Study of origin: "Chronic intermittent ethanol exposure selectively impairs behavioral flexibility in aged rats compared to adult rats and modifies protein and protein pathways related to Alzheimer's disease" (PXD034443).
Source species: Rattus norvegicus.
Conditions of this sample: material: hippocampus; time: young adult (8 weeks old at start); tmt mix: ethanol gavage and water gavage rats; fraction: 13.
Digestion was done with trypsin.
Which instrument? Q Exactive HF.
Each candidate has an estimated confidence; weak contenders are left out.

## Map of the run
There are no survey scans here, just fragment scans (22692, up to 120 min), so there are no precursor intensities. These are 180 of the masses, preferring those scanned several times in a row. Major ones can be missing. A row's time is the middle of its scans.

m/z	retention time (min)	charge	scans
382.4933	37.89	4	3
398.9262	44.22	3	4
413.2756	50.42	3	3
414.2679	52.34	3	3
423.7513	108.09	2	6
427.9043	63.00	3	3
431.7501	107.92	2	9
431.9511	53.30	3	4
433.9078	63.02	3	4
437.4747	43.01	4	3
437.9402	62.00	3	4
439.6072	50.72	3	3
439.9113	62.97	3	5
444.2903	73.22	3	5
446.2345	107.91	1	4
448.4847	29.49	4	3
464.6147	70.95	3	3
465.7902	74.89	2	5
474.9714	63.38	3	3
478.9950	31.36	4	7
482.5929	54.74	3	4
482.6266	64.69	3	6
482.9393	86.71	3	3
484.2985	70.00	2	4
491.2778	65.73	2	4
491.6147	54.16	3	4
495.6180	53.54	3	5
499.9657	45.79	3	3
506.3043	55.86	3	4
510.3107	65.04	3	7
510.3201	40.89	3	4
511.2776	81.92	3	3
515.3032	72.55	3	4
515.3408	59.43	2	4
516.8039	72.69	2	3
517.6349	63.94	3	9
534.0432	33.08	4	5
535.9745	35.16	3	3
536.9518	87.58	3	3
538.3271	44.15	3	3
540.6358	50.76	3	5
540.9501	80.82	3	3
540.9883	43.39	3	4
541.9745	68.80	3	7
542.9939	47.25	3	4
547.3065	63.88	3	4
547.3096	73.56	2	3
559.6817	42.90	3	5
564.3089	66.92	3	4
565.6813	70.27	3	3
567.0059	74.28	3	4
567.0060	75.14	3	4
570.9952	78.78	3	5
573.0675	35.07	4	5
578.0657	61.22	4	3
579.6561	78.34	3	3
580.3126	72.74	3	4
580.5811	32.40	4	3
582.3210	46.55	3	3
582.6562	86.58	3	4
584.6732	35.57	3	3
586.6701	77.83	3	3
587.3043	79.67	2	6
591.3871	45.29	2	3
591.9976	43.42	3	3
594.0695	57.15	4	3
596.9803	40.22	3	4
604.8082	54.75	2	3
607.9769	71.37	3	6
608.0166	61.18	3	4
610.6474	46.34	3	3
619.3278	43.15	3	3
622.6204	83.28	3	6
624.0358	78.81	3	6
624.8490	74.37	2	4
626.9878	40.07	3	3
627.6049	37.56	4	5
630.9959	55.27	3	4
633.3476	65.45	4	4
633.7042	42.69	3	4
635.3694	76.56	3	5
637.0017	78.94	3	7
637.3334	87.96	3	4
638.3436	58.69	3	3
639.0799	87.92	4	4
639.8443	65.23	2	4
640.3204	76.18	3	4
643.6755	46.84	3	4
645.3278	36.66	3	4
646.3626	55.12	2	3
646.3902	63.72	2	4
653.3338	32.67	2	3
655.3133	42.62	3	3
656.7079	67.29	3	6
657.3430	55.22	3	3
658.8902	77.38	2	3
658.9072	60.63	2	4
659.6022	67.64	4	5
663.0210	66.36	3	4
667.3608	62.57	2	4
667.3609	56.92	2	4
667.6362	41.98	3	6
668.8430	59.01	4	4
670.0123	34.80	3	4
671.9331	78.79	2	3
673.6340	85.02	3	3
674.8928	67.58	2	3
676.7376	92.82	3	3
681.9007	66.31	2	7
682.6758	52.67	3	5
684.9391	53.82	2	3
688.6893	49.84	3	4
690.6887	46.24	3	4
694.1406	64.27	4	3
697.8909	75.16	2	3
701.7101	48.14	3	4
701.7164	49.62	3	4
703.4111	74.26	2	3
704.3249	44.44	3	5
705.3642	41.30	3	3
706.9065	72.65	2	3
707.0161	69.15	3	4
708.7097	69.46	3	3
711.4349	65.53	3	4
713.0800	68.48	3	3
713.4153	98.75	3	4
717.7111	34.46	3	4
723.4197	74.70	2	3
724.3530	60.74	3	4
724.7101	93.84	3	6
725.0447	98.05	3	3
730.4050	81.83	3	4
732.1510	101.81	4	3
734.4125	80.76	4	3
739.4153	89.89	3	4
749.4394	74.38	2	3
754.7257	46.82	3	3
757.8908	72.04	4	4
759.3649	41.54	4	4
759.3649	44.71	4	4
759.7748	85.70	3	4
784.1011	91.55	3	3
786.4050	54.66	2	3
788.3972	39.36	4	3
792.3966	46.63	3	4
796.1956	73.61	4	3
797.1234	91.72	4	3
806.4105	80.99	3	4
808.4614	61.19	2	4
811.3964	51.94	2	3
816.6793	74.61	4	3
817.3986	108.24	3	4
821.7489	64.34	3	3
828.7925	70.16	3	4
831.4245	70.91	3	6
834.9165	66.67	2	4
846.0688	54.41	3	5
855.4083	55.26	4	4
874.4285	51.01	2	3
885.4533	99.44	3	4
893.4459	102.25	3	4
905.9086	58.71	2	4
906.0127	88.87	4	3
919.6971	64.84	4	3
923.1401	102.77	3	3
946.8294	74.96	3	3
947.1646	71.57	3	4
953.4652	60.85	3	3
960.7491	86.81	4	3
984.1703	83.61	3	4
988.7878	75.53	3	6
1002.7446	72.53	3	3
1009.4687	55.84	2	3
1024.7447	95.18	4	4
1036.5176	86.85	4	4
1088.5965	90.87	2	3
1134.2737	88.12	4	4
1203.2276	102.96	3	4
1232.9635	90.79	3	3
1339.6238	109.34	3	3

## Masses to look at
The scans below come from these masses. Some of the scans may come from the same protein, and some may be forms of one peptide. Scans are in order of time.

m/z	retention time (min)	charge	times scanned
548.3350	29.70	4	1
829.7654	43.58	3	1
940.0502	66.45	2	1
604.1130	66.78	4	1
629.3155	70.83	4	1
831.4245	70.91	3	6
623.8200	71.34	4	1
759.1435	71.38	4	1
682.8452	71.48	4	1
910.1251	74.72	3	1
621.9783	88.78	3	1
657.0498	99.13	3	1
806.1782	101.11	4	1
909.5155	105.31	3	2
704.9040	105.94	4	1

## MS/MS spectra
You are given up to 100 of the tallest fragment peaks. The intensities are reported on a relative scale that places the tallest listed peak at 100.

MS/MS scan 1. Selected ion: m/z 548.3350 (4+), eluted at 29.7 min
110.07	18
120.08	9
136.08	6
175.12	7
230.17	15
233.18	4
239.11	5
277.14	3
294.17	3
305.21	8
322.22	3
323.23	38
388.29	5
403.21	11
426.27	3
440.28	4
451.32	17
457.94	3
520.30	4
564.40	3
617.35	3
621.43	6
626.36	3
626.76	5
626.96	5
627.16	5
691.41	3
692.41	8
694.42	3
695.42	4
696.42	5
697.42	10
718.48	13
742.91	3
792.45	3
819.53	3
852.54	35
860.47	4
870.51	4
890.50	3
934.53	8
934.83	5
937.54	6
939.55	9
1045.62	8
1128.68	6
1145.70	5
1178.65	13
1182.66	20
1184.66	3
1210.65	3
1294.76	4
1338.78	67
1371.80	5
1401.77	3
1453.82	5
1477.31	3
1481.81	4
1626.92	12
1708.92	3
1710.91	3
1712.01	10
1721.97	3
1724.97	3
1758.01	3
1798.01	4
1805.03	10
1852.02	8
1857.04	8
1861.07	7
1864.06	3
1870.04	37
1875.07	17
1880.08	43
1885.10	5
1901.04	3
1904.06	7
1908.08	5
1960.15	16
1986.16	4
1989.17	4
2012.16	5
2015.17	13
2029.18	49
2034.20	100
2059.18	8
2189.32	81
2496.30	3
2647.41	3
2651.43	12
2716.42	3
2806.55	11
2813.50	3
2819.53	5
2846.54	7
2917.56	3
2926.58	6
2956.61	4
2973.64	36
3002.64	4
Best candidate: (+304.21)-K(+304.21)DHRPETPGIK(+304.21) [very high, 99%]
Protein: Pleckstrin and Sec7 domain containing 3 (Psd3, A0A8I5Y8H6)
Peaks accounted for: 451.32 y1; 564.40 y2; 621.43 y3; 718.48 y4; 819.53 y5; 1045.62 y7; 1338.78 y9; 1453.82 y10; 852.54 b2; 1145.70 b4; 1371.80 b6; 457.94 b6+++; 1626.92 b9; 870.51 b10++; 1128.68 b4-NH3; 110.07 immonium H; 305.21 intact tag

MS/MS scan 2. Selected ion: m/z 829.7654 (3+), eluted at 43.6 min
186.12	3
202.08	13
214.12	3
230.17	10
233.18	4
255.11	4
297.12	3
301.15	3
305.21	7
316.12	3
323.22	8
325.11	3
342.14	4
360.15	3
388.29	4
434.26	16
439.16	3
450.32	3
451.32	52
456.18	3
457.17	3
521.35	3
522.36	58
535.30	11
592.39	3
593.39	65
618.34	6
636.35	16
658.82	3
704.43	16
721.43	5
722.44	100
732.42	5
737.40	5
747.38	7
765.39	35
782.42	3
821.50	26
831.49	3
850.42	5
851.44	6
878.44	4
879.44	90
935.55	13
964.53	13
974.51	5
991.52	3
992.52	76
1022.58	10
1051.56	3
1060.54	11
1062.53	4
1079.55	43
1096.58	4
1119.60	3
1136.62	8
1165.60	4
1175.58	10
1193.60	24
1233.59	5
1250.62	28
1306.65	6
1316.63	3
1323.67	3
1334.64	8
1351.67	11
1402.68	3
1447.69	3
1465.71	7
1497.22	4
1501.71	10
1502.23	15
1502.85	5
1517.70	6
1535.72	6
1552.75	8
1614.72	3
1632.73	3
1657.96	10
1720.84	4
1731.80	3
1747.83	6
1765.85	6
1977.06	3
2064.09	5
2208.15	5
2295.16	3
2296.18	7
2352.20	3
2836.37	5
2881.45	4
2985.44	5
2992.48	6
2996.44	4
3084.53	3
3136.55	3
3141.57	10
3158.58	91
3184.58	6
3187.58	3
Best candidate: (+304.21)-ETTENLSNGTNSNVEAAK(+304.21) [very high, 99%]
Protein: Pleckstrin and Sec7 domain containing 3 (Psd3, A0A8I5Y8H6)
Peaks accounted for: 451.32 y1; 522.36 y2; 593.39 y3; 722.44 y4; 821.50 y5; 935.55 y6; 1022.58 y7; 1136.62 y8; 434.26 b1; 535.30 b2; 636.35 b3; 765.39 b4; 879.44 b5; 992.52 b6; 1079.55 b7; 1193.60 b8; 1250.62 b9; 1351.67 b10; 1465.71 b11; 1552.75 b12; 1765.85 b14; 704.43 y4-H2O; 1119.60 y8-NH3; 618.34 b3-H2O; 747.38 b4-H2O; 974.51 b6-H2O; 1062.53 b7-NH3; 1175.58 b8-H2O; 1233.59 b9-NH3; 1334.64 b10-NH3; 1447.69 b11-H2O; 1535.72 b12-NH3; 737.40 a4; 851.44 a5; 964.53 a6; 1051.56 a7; 1165.60 a8; 1323.67 a10; 186.12 int. NV-CO; 202.08 int. SN; 214.12 int. NV; 301.15 int. SNV; 316.12 int. NSN; 360.15 int. SNGT; 305.21 intact tag

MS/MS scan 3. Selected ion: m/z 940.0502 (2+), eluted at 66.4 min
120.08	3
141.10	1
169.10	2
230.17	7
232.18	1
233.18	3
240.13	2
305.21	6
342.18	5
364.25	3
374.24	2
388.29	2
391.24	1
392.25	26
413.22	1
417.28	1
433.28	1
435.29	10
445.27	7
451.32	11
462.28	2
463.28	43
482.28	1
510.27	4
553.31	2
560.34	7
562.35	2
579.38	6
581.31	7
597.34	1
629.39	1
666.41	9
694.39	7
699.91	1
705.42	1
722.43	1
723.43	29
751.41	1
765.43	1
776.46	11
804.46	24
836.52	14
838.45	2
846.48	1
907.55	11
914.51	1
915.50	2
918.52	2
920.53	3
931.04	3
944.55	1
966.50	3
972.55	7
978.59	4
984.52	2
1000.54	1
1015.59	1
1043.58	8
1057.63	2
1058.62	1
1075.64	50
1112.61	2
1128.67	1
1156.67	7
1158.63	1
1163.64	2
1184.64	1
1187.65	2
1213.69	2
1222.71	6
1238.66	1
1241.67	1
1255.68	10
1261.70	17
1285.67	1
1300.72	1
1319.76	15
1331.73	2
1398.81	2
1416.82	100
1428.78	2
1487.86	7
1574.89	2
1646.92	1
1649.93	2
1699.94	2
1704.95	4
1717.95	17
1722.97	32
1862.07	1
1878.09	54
Best candidate: (+304.21)-SAPPFPAAIGSQK(+304.21) [very high, 99%]
Protein: Pleckstrin and Sec7 domain containing 3 (Psd3, A0A8I5Y8H6)
Peaks accounted for: 451.32 y1; 579.38 y2; 666.41 y3; 723.43 y4; 836.52 y5; 907.55 y6; 978.59 y7; 1075.64 y8; 1222.71 y9; 1319.76 y10; 1416.82 y11; 1487.86 y12; 392.25 b1; 463.28 b2; 560.34 b3; 804.46 b5; 972.55 b7; 1043.58 b8; 1156.67 b9; 1213.69 b10; 1300.72 b11; 1428.78 b12; 562.35 y2-NH3; 705.42 y4-H2O; 1057.63 y8-H2O; 1058.62 y8-NH3; 1398.81 y11-H2O; 699.91 y11-H2O++; 445.27 b2-H2O; 364.25 a1; 435.29 a2; 776.46 a5; 944.55 a7; 1015.59 a8; 1128.67 a9; 931.04 precursor-H2O++; 141.10 int. AP-CO; 169.10 int. AP; 240.13 int. PAA; 342.18 int. PPF; 413.22 int. APPF; 510.27 int. PPFPA; 581.31 int. PPFPAA; 597.34 int. PFPAAI; 120.08 immonium F; 305.21 intact tag

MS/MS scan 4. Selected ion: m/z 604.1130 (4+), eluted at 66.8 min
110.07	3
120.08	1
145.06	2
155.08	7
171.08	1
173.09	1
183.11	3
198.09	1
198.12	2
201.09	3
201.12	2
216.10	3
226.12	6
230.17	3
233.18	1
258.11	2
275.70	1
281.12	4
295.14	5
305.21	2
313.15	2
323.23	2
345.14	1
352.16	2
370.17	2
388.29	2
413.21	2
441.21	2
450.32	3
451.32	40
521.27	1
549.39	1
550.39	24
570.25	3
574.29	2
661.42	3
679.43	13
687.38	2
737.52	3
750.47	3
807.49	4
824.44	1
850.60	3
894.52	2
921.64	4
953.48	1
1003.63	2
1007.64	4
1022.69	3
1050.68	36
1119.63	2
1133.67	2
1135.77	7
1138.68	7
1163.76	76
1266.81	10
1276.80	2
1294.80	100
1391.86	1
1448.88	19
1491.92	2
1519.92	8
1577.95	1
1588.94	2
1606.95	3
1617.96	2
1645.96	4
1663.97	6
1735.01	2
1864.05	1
Best candidate: (+304.21)-K(+304.21)IAELMPGASGAEVK(+304.21) [very high, 99%]
Protein: 26S proteasome regulatory subunit 8 (Psmc5, P62198)
Peaks accounted for: 451.32 y1; 550.39 y2; 275.70 y2++; 679.43 y3; 750.47 y4; 807.49 y5; 894.52 y6; 1119.63 y9; 737.52 b1; 850.60 b2; 921.64 b3; 1050.68 b4; 1163.76 b5; 1294.80 b6; 1391.86 b7; 1448.88 b8; 1519.92 b9; 1606.95 b10; 1663.97 b11; 1735.01 b12; 1864.05 b13; 661.42 y3-H2O; 1276.80 b6-H2O; 1588.94 b10-H2O; 1645.96 b11-H2O; 1022.69 a4; 1135.77 a5; 1266.81 a6; 1491.92 a9; 145.06 int. SG; 155.08 int. PG; 173.09 int. AE-CO; 198.09 int. GAS-H2O; 201.09 int. AE; 216.10 int. GAS; 226.12 int. PGA; 258.11 int. GAE; 313.15 int. PGAS; 345.14 int. SGAE; 370.17 int. PGASG; 441.21 int. PGASGA; 305.21 intact tag

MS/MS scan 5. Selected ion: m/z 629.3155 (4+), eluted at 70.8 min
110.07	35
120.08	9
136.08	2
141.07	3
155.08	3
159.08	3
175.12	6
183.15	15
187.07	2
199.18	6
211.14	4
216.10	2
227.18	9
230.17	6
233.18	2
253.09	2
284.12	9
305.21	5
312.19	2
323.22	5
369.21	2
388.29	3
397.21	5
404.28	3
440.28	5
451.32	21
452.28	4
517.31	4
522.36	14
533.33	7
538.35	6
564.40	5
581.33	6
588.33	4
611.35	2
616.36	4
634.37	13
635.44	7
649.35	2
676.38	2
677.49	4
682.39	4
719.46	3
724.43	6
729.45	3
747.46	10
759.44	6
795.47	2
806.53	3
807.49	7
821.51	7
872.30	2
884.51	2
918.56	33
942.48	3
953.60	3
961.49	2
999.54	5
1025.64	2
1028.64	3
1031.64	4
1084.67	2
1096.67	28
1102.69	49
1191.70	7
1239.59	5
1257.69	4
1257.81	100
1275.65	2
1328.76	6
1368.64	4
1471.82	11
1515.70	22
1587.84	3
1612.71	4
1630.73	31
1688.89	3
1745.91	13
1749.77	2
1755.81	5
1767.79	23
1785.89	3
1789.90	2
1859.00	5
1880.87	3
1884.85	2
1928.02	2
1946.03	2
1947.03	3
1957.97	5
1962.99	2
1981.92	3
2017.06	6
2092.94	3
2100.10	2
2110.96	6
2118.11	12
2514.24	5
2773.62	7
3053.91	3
Best candidate: no confident match

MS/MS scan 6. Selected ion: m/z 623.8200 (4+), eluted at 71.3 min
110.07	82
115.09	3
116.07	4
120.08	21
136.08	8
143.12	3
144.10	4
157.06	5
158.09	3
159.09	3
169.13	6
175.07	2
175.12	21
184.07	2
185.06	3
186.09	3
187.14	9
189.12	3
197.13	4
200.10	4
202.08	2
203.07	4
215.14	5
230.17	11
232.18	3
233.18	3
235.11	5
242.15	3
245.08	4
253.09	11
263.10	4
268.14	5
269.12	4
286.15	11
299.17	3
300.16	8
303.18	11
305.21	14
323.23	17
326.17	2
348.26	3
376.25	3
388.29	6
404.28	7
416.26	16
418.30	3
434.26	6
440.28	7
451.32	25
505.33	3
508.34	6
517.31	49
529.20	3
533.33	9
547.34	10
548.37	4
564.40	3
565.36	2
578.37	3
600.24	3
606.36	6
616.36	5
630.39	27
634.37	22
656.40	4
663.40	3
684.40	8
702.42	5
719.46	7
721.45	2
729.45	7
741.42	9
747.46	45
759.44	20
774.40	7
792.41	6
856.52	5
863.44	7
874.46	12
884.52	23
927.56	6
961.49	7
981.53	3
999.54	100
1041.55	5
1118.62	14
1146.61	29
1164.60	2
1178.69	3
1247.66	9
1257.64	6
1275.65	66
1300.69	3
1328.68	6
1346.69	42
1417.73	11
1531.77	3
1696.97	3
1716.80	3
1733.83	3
Best candidate: (+304.21)-VETLHDFEAANSDELTLQR [very high, 99%]
Protein: Amphiphysin (Amph, O08838)
Peaks accounted for: 175.12 y1; 303.18 y2; 416.26 y3; 517.31 y4; 630.39 y5; 759.44 y6; 874.46 y7; 961.49 y8; 404.28 b1; 533.33 b2; 634.37 b3; 747.46 b4; 884.52 b5; 999.54 b6; 1146.61 b7; 1275.65 b8; 1346.69 b9; 1417.73 b10; 1531.77 b11; 1733.83 b13; 158.09 y1-NH3; 286.15 y2-NH3; 741.42 y6-H2O; 616.36 b3-H2O; 729.45 b4-H2O; 981.53 b6-H2O; 1257.64 b8-H2O; 1328.68 b9-H2O; 1716.80 b13-NH3; 505.33 a2; 719.46 a4; 856.52 a5; 1118.62 a7; 1247.66 a8; 175.07 int. SD-CO; 184.07 int. NS-H2O; 185.06 int. SD-H2O; 186.09 int. AN; 187.14 int. TL-CO; 197.13 int. TL-H2O; 202.08 int. NS; 203.07 int. SD; 215.14 int. TL; 235.11 int. DF-CO; 242.15 int. LQ; 245.08 int. DE; 253.09 int. HD; 263.10 int. DF; 529.20 int. HDFE; 110.07 immonium H; 120.08 immonium F; 305.21 intact tag

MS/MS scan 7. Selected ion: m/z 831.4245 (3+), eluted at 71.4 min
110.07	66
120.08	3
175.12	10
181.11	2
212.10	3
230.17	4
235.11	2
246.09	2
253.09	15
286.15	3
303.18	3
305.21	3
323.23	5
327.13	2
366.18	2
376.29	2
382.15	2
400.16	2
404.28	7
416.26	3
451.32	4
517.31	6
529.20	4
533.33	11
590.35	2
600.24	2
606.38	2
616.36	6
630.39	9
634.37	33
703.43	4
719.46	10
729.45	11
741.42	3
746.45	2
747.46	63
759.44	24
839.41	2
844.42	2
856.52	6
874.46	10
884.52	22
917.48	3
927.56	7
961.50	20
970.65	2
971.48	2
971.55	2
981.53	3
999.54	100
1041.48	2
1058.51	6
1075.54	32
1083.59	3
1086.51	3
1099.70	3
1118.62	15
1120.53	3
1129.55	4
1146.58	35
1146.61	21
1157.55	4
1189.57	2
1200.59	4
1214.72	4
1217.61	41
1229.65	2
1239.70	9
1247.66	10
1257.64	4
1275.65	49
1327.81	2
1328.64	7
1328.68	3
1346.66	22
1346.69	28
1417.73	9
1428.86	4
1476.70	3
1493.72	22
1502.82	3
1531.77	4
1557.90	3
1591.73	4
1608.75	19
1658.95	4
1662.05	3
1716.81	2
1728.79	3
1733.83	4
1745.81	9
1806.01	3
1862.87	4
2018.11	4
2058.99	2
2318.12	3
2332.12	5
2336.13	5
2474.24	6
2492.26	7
Same neutral mass as scan 6, at another charge and at about the same time. Shared peaks include scan 6's y1, y2, y3, y4, y5, y6, y7 and y8.
Best candidate: (+304.21)-VETLHDFEAANSDELTLQR [very high, 99%]
Protein: Amphiphysin (Amph, O08838)
Peaks accounted for: 175.12 y1; 303.18 y2; 416.26 y3; 517.31 y4; 630.39 y5; 759.44 y6; 874.46 y7; 961.50 y8; 1075.54 y9; 1146.58 y10; 1217.61 y11; 1346.66 y12; 1493.72 y13; 1608.75 y14; 1745.81 y15; 404.28 b1; 533.33 b2; 634.37 b3; 747.46 b4; 884.52 b5; 999.54 b6; 1146.61 b7; 1275.65 b8; 1346.69 b9; 1417.73 b10; 1531.77 b11; 1733.83 b13; 1862.87 b14; 286.15 y2-NH3; 741.42 y6-H2O; 1058.51 y9-NH3; 1129.55 y10-NH3; 1200.59 y11-NH3; 1328.64 y12-H2O; 1476.70 y13-NH3; 1591.73 y14-NH3; 1728.79 y15-NH3; 971.48 y17-H2O++; 616.36 b3-H2O; 729.45 b4-H2O; 981.53 b6-H2O; 1257.64 b8-H2O; 1328.68 b9-H2O; 1716.81 b13-NH3; 2058.99 b16-H2O; 376.29 a1; 606.38 a3; 719.46 a4; 856.52 a5; 971.55 a6; 1118.62 a7; 1247.66 a8; 2492.26 precursor; 253.09 int. HD; 366.18 int. LHD; 400.16 int. HDF; 529.20 int. HDFE; 110.07 immonium H; 120.08 immonium F; 305.21 intact tag

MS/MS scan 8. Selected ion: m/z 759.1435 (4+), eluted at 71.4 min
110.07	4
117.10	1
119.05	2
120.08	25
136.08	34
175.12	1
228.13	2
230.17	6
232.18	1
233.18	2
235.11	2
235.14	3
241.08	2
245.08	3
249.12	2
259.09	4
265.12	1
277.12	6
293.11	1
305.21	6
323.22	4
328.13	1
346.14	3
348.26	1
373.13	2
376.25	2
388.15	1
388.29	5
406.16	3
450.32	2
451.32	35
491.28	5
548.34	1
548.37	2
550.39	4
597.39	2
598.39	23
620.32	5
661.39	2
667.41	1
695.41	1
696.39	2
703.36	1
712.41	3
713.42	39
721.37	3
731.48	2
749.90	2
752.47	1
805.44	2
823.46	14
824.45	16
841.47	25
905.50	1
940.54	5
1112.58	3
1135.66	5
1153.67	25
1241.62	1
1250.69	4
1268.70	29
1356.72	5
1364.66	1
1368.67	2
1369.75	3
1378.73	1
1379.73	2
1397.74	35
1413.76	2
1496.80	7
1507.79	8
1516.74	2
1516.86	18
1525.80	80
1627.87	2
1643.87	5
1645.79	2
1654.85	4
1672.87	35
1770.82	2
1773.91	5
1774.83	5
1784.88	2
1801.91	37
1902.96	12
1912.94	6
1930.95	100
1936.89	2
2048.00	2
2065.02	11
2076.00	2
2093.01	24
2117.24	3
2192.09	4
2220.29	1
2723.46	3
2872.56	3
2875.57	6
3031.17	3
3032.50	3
Best candidate: (+304.21)-ADETK(+304.21)DEQFEEYVQN(+0.98)FK(+304.21) [very high, 99%]
Protein: Amphiphysin (Amph, O08838)
Peaks accounted for: 451.32 y1; 598.39 y2; 713.42 y3; 841.47 y4; 940.54 y5; 376.25 b1; 491.28 b2; 620.32 b3; 721.37 b4; 1153.67 b5; 1268.70 b6; 1397.74 b7; 1525.80 b8; 1672.87 b9; 1801.91 b10; 1930.95 b11; 695.41 y3-H2O; 696.39 y3-NH3; 823.46 y4-H2O; 824.45 y4-NH3; 703.36 b4-H2O; 1135.66 b5-H2O; 1250.69 b6-H2O; 1379.73 b7-H2O; 1507.79 b8-H2O; 1654.85 b9-H2O; 1784.88 b10-NH3; 1912.94 b11-H2O; 2076.00 b12-H2O; 348.26 a1; 1369.75 a7; 1773.91 a10; 1902.96 a11; 228.13 int. VQ; 241.08 int. EE-H2O; 245.08 int. DE; 249.12 int. FE-CO; 259.09 int. EE; 265.12 int. EY-CO; 277.12 int. FE; 293.11 int. EY; 373.13 int. DEQ; 388.15 int. FEE-H2O; 406.16 int. FEE; 548.34 int. K(+304.21)D; 805.44 int. K(+304.21)DEQ; 120.08 immonium F; 136.08 immonium Y; 305.21 intact tag

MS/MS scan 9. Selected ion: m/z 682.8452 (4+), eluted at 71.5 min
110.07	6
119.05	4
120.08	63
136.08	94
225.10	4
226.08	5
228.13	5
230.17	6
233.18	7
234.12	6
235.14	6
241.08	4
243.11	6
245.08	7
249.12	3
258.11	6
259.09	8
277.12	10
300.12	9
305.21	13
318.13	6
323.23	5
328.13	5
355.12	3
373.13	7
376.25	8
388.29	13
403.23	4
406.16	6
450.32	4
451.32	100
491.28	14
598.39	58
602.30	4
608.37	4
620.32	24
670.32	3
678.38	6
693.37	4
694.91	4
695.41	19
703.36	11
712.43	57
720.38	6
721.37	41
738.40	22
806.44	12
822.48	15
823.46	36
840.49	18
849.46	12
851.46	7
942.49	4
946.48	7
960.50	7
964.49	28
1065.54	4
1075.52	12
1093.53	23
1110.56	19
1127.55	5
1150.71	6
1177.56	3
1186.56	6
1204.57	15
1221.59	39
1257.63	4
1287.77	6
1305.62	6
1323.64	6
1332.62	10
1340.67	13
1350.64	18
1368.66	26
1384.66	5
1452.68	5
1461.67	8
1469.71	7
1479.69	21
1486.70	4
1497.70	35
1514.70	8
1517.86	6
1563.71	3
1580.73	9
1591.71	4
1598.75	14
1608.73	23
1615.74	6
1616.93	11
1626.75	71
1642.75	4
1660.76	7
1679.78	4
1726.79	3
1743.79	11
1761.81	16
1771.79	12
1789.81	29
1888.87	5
Best candidate: ADETK(+304.21)DEQFEEYVQNFK(+304.21) [very high, 99%]
Protein: Amphiphysin (Amph, O08838)
Peaks accounted for: 451.32 y1; 598.39 y2; 712.43 y3; 840.49 y4; 849.46 b5; 964.49 b6; 1093.53 b7; 1221.59 b8; 1368.66 b9; 1497.70 b10; 1626.75 b11; 1789.81 b12; 1888.87 b13; 695.41 y3-NH3; 822.48 y4-H2O; 823.46 y4-NH3; 946.48 b6-H2O; 1075.52 b7-H2O; 1204.57 b8-NH3; 602.30 b8-H2O++; 1350.64 b9-H2O; 1479.69 b10-H2O; 1608.73 b11-H2O; 1771.79 b12-H2O; 1065.54 a7; 1340.67 a9; 1469.71 a10; 1598.75 a11; 1761.81 a12; 228.13 int. VQ; 241.08 int. EE-H2O; 243.11 int. QN; 245.08 int. DE; 249.12 int. FE-CO; 258.11 int. EQ; 259.09 int. EE; 277.12 int. FE; 355.12 int. DEQ-H2O; 373.13 int. DEQ; 406.16 int. FEE; 120.08 immonium F; 136.08 immonium Y; 305.21 intact tag

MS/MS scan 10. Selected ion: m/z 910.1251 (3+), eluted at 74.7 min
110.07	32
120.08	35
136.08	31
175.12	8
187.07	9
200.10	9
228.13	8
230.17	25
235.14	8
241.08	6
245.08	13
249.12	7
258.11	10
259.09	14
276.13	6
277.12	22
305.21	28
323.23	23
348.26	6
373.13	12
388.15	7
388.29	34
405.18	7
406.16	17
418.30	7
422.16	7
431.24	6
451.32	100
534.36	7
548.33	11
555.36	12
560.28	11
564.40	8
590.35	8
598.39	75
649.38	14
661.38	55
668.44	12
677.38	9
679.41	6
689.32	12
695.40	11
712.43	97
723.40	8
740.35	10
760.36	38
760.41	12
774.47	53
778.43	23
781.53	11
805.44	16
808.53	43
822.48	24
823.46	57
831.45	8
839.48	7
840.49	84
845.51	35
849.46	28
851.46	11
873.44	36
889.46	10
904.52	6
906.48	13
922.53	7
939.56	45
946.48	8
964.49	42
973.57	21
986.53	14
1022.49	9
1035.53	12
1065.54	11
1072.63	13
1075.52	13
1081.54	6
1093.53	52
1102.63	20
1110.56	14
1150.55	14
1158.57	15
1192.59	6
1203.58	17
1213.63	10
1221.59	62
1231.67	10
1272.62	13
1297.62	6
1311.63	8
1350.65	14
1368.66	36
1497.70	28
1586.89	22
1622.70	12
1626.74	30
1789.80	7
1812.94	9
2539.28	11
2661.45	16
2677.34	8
The same neutral mass as scan 9, in a different charge state, but 3 min later. Recurring here: scan 9's b9, b10, b11, b12, y1, y2, y3 and y4.
Best candidate: ADETK(+304.21)DEQFEEYVQNFK(+304.21) [very high, 99%]
Protein: Amphiphysin (Amph, O08838)
Peaks accounted for: 451.32 y1; 598.39 y2; 712.43 y3; 840.49 y4; 939.56 y5; 1102.63 y6; 1231.67 y7; 187.07 b2; 849.46 b5; 964.49 b6; 1093.53 b7; 1221.59 b8; 1368.66 b9; 1497.70 b10; 1626.74 b11; 1789.80 b12; 695.40 y3-NH3; 822.48 y4-H2O; 823.46 y4-NH3; 922.53 y5-NH3; 831.45 b5-H2O; 946.48 b6-H2O; 1075.52 b7-H2O; 1203.58 b8-H2O; 1350.65 b9-H2O; 740.35 b10-H2O++; 1065.54 a7; 228.13 int. VQ; 241.08 int. EE-H2O; 245.08 int. DE; 249.12 int. FE-CO; 258.11 int. EQ; 259.09 int. EE; 276.13 int. QF; 277.12 int. FE; 373.13 int. DEQ; 388.15 int. FEE-H2O; 405.18 int. EQF; 406.16 int. FEE; 422.16 int. EEY; 534.36 int. TK(+304.21); 548.33 int. K(+304.21)D; 649.38 int. TK(+304.21)D; 677.38 int. K(+304.21)DE; 778.43 int. DETK(+304.21); 805.44 int. K(+304.21)DEQ; 120.08 immonium F; 136.08 immonium Y; 305.21 intact tag

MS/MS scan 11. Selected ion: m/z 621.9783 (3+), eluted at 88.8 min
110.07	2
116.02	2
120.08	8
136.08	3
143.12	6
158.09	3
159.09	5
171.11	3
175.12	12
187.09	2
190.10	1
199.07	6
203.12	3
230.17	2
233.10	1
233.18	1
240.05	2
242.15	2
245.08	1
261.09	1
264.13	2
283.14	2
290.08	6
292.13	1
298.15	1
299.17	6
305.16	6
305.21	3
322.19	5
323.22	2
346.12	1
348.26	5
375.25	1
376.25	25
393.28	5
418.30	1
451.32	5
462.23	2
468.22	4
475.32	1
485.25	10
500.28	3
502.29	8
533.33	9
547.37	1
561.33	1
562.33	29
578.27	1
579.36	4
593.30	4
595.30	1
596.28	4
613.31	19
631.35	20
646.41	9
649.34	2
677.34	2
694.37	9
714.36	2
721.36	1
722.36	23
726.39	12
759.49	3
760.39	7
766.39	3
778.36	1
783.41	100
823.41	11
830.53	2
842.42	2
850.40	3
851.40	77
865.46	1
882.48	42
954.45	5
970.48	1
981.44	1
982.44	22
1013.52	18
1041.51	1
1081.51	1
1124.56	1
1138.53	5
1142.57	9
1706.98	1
Best candidate: (+304.21)-AWC(+57.02)EMVGIQYFR [very high, 99%]
Protein: 85/88 kDa calcium-independent phospholipase A2 (Pla2g6, P97570)
Peaks accounted for: 175.12 y1; 322.19 y2; 485.25 y3; 613.31 y4; 726.39 y5; 783.41 y6; 882.48 y7; 1013.52 y8; 1142.57 y9; 376.25 b1; 562.33 b2; 722.36 b3; 851.40 b4; 982.44 b5; 1081.51 b6; 1138.53 b7; 158.09 y1-NH3; 305.16 y2-NH3; 468.22 y3-NH3; 595.30 y4-H2O; 596.28 y4-NH3; 766.39 y6-NH3; 865.46 y7-NH3; 1124.56 y9-H2O; 348.26 a1; 694.37 a3; 823.41 a4; 954.45 a5; 143.12 int. GI-CO; 171.11 int. GI; 233.10 int. EM-CO; 242.15 int. IQ; 261.09 int. EM; 264.13 int. QY-CO; 290.08 int. C(+57.02)E; 292.13 int. QY; 299.17 int. GIQ; 462.23 int. GIQY; 120.08 immonium F; 136.08 immonium Y; 159.09 immonium W; 305.21 intact tag

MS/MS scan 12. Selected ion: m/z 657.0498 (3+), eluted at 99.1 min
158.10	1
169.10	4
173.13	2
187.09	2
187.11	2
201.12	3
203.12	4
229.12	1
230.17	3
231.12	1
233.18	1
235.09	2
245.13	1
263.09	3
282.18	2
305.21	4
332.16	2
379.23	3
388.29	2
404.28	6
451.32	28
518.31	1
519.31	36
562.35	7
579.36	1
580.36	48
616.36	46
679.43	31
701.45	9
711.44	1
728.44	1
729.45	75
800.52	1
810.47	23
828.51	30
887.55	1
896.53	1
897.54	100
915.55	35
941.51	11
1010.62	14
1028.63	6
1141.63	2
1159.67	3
Best candidate: (+304.21)-VDPLVSLMMVEK(+304.21) [very high, 99%]
Protein: 26S proteasome regulatory subunit 8 (Psmc5, P62198)
Peaks accounted for: 451.32 y1; 580.36 y2; 679.43 y3; 810.47 y4; 941.51 y5; 1141.63 y7; 404.28 b1; 519.31 b2; 616.36 b3; 729.45 b4; 828.51 b5; 915.55 b6; 1028.63 b7; 1159.67 b8; 562.35 y2-H2O; 711.44 b4-H2O; 897.54 b6-H2O; 1010.62 b7-H2O; 701.45 a4; 800.52 a5; 887.55 a6; 169.10 int. VS-H2O; 173.13 int. SL-CO; 187.11 int. VS; 201.12 int. SL; 203.12 int. MV-CO; 229.12 int. VE; 231.12 int. MV; 235.09 int. MM-CO; 245.13 int. LM; 263.09 int. MM; 332.16 int. SLM; 305.21 intact tag

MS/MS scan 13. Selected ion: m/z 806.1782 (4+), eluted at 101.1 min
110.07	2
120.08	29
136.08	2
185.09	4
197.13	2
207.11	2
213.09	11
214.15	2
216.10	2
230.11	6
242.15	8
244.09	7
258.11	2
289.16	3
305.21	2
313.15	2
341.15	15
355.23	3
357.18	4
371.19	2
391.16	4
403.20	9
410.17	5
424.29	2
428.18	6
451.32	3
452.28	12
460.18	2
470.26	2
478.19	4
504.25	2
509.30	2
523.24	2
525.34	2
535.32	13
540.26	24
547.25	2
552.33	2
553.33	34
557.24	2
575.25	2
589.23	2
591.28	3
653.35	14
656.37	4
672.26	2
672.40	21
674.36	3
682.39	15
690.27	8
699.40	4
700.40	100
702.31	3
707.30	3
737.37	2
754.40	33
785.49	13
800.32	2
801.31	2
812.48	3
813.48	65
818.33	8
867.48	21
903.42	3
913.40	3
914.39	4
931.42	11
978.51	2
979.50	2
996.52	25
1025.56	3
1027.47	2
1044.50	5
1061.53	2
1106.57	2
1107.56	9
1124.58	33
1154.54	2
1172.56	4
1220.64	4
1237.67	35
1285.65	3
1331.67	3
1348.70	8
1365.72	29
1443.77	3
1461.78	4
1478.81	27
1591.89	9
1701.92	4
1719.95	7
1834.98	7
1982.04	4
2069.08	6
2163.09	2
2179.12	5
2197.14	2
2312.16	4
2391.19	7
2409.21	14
Best candidate: (+304.21)-FTFIPDQSFDQLLQLQEITLHNNR [very high, 99%]
Protein: Oligodendrocyte-myelin glycoprotein (Omg, F7EYB9)
Peaks accounted for: 289.16 y2; 403.20 y3; 540.26 y4; 653.35 y5; 754.40 y6; 867.48 y7; 996.52 y8; 1124.58 y9; 1237.67 y10; 1365.72 y11; 1478.81 y12; 1591.89 y13; 1719.95 y14; 1834.98 y15; 1982.04 y16; 2069.08 y17; 2197.14 y18; 2312.16 y19; 2409.21 y20; 452.28 b1; 553.33 b2; 700.40 b3; 813.48 b4; 1025.56 b6; 523.24 y4-NH3; 737.37 y6-NH3; 978.51 y8-H2O; 979.50 y8-NH3; 1106.57 y9-H2O; 1107.56 y9-NH3; 1220.64 y10-NH3; 1348.70 y11-NH3; 674.36 y11-H2O++; 1461.78 y12-NH3; 1701.92 y14-H2O; 2179.12 y18-H2O; 2391.19 y20-H2O; 535.32 b2-H2O; 682.39 b3-H2O; 424.29 a1; 525.34 a2; 672.40 a3; 785.49 a4; 185.09 int. PD-CO; 213.09 int. PD; 214.15 int. QL-CO; 216.10 int. QS; 230.11 int. QE-CO; 242.15 int. QL; 244.09 int. DQ; 258.11 int. QE; 341.15 int. PDQ; 355.23 int. QLL; 357.18 int. DQL; 371.19 int. LQE; 391.16 int. FDQ; 428.18 int. PDQS; 470.26 int. DQLL; 478.19 int. DQSF; 504.25 int. FDQL; 575.25 int. PDQSF; 690.27 int. PDQSFD; 110.07 immonium H; 120.08 immonium F; 305.21 intact tag

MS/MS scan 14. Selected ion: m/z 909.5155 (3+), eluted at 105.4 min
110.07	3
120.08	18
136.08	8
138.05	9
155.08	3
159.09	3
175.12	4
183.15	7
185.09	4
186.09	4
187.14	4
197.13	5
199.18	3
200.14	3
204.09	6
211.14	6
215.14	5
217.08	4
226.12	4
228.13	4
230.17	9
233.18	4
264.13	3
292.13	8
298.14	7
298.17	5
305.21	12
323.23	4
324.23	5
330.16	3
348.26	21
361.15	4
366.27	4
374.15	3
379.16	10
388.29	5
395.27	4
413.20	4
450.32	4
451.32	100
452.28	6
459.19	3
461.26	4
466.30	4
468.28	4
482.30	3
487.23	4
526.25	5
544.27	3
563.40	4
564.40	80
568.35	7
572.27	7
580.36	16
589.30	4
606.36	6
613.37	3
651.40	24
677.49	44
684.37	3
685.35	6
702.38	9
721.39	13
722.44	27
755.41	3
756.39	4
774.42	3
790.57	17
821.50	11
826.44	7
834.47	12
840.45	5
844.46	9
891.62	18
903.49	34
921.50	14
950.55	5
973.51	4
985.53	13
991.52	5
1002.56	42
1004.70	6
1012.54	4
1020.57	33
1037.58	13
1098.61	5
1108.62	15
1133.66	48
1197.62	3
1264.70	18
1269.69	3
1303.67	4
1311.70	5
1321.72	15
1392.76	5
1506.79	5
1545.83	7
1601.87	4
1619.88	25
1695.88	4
Best candidate: QYSPLLAAFTTQGQSELTLLLK(+304.21) [very high, 99%]
Protein: eIF5-mimic protein 2 (Bzw1, Q6P7P5)
Peaks accounted for: 451.32 y1; 564.40 y2; 677.49 y3; 790.57 y4; 891.62 y5; 1004.70 y6; 292.13 b2; 379.16 b3; 589.30 b5; 702.38 b6; 844.46 b8; 991.52 b9; 361.15 b3-H2O; 459.19 b4-NH3; 572.27 b5-NH3; 684.37 b6-H2O; 685.35 b6-NH3; 755.41 b7-H2O; 756.39 b7-NH3; 826.44 b8-H2O; 973.51 b9-H2O; 1303.67 b12-H2O; 264.13 a2; 183.15 int. PL-CO; 185.09 int. SP; 186.09 int. QG; 187.14 int. LT-CO; 197.13 int. LT-H2O; 211.14 int. PL; 215.14 int. LT; 217.08 int. SE; 324.23 int. PLL; 395.27 int. PLLA; 466.30 int. PLLAA; 613.37 int. PLLAAF; 120.08 immonium F; 136.08 immonium Y; 305.21 intact tag

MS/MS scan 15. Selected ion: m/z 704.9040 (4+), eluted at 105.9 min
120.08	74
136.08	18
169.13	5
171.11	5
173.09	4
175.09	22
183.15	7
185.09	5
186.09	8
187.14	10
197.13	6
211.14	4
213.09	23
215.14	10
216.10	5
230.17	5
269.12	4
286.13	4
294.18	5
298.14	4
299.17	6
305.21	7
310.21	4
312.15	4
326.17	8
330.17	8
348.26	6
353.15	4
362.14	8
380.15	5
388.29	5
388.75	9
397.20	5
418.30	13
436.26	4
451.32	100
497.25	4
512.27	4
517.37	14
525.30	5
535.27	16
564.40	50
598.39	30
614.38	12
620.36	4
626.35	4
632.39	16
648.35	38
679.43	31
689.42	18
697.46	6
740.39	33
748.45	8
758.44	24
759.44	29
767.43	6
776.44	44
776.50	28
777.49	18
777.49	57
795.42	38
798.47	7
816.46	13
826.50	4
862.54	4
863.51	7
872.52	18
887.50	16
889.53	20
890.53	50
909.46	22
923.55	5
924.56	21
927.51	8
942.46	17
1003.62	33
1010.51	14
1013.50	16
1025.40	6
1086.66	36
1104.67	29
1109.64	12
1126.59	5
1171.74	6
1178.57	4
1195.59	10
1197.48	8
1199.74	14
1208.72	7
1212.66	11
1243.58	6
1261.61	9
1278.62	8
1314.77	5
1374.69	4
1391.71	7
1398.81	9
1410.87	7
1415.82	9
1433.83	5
Best candidate: (+304.21)-LVDGSLLTLDTYLGQFPDIK(+304.21) [very high, 99%]
Protein: Amphiphysin (Amph, O08838)
Peaks accounted for: 451.32 y1; 564.40 y2; 679.43 y3; 388.75 y4++; 923.55 y5; 418.30 b1; 517.37 b2; 632.39 b3; 689.42 b4; 776.44 b5; 889.53 b6; 614.38 b3-H2O; 758.44 b5-H2O; 748.45 a5; 299.17 int. LGQ; 312.15 int. TLD-H2O; 326.17 int. PDI; 330.17 int. TLD; 362.14 int. DTY-H2O; 380.15 int. DTY; 120.08 immonium F; 136.08 immonium Y; 305.21 intact tag

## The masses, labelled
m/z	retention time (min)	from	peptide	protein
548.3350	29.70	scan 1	(+304.21)-K(+304.21)DHRPETPGIK(+304.21)	Psd3
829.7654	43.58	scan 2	(+304.21)-ETTENLSNGTNSNVEAAK(+304.21)	Psd3
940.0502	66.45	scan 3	(+304.21)-SAPPFPAAIGSQK(+304.21)	Psd3
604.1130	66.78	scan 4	(+304.21)-K(+304.21)IAELMPGASGAEVK(+304.21)	Psmc5
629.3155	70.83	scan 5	unknown	-
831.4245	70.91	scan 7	(+304.21)-VETLHDFEAANSDELTLQR	Amph
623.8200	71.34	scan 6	(+304.21)-VETLHDFEAANSDELTLQR	Amph
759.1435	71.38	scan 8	(+304.21)-ADETK(+304.21)DEQFEEYVQN(+0.98)FK(+304.21)	Amph
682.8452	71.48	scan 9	ADETK(+304.21)DEQFEEYVQNFK(+304.21)	Amph
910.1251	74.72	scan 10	ADETK(+304.21)DEQFEEYVQNFK(+304.21)	Amph
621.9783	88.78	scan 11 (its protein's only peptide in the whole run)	(+304.21)-AWC(+57.02)EMVGIQYFR	Pla2g6 (rests on one peptide)
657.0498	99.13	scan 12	(+304.21)-VDPLVSLMMVEK(+304.21)	Psmc5
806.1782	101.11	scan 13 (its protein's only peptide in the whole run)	(+304.21)-FTFIPDQSFDQLLQLQEITLHNNR	Omg (rests on one peptide)
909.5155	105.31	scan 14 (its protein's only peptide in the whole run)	QYSPLLAAFTTQGQSELTLLLK(+304.21)	Bzw1 (rests on one peptide)
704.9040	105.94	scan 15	(+304.21)-LVDGSLLTLDTYLGQFPDIK(+304.21)	Amph

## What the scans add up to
- Scans 1, 2 and 3: 3 peptides of Pleckstrin and Sec7 domain containing 3 (Psd3, A0A8I5Y8H6). These scans cover residues 818-835, 1149-1161 and 1282-1292 of its 1296 residues.
- Scans 4 and 12: 2 peptides of 26S proteasome regulatory subunit 8 (Psmc5, P62198). These scans cover residues 131-142 and 346-360 of its 406 residues.
- Scans 6, 7, 8, 9, 10 and 15: 3 peptides of Amphiphysin (Amph, O08838). These scans cover residues 31-47, 113-132 and 615-633 of its 683 residues.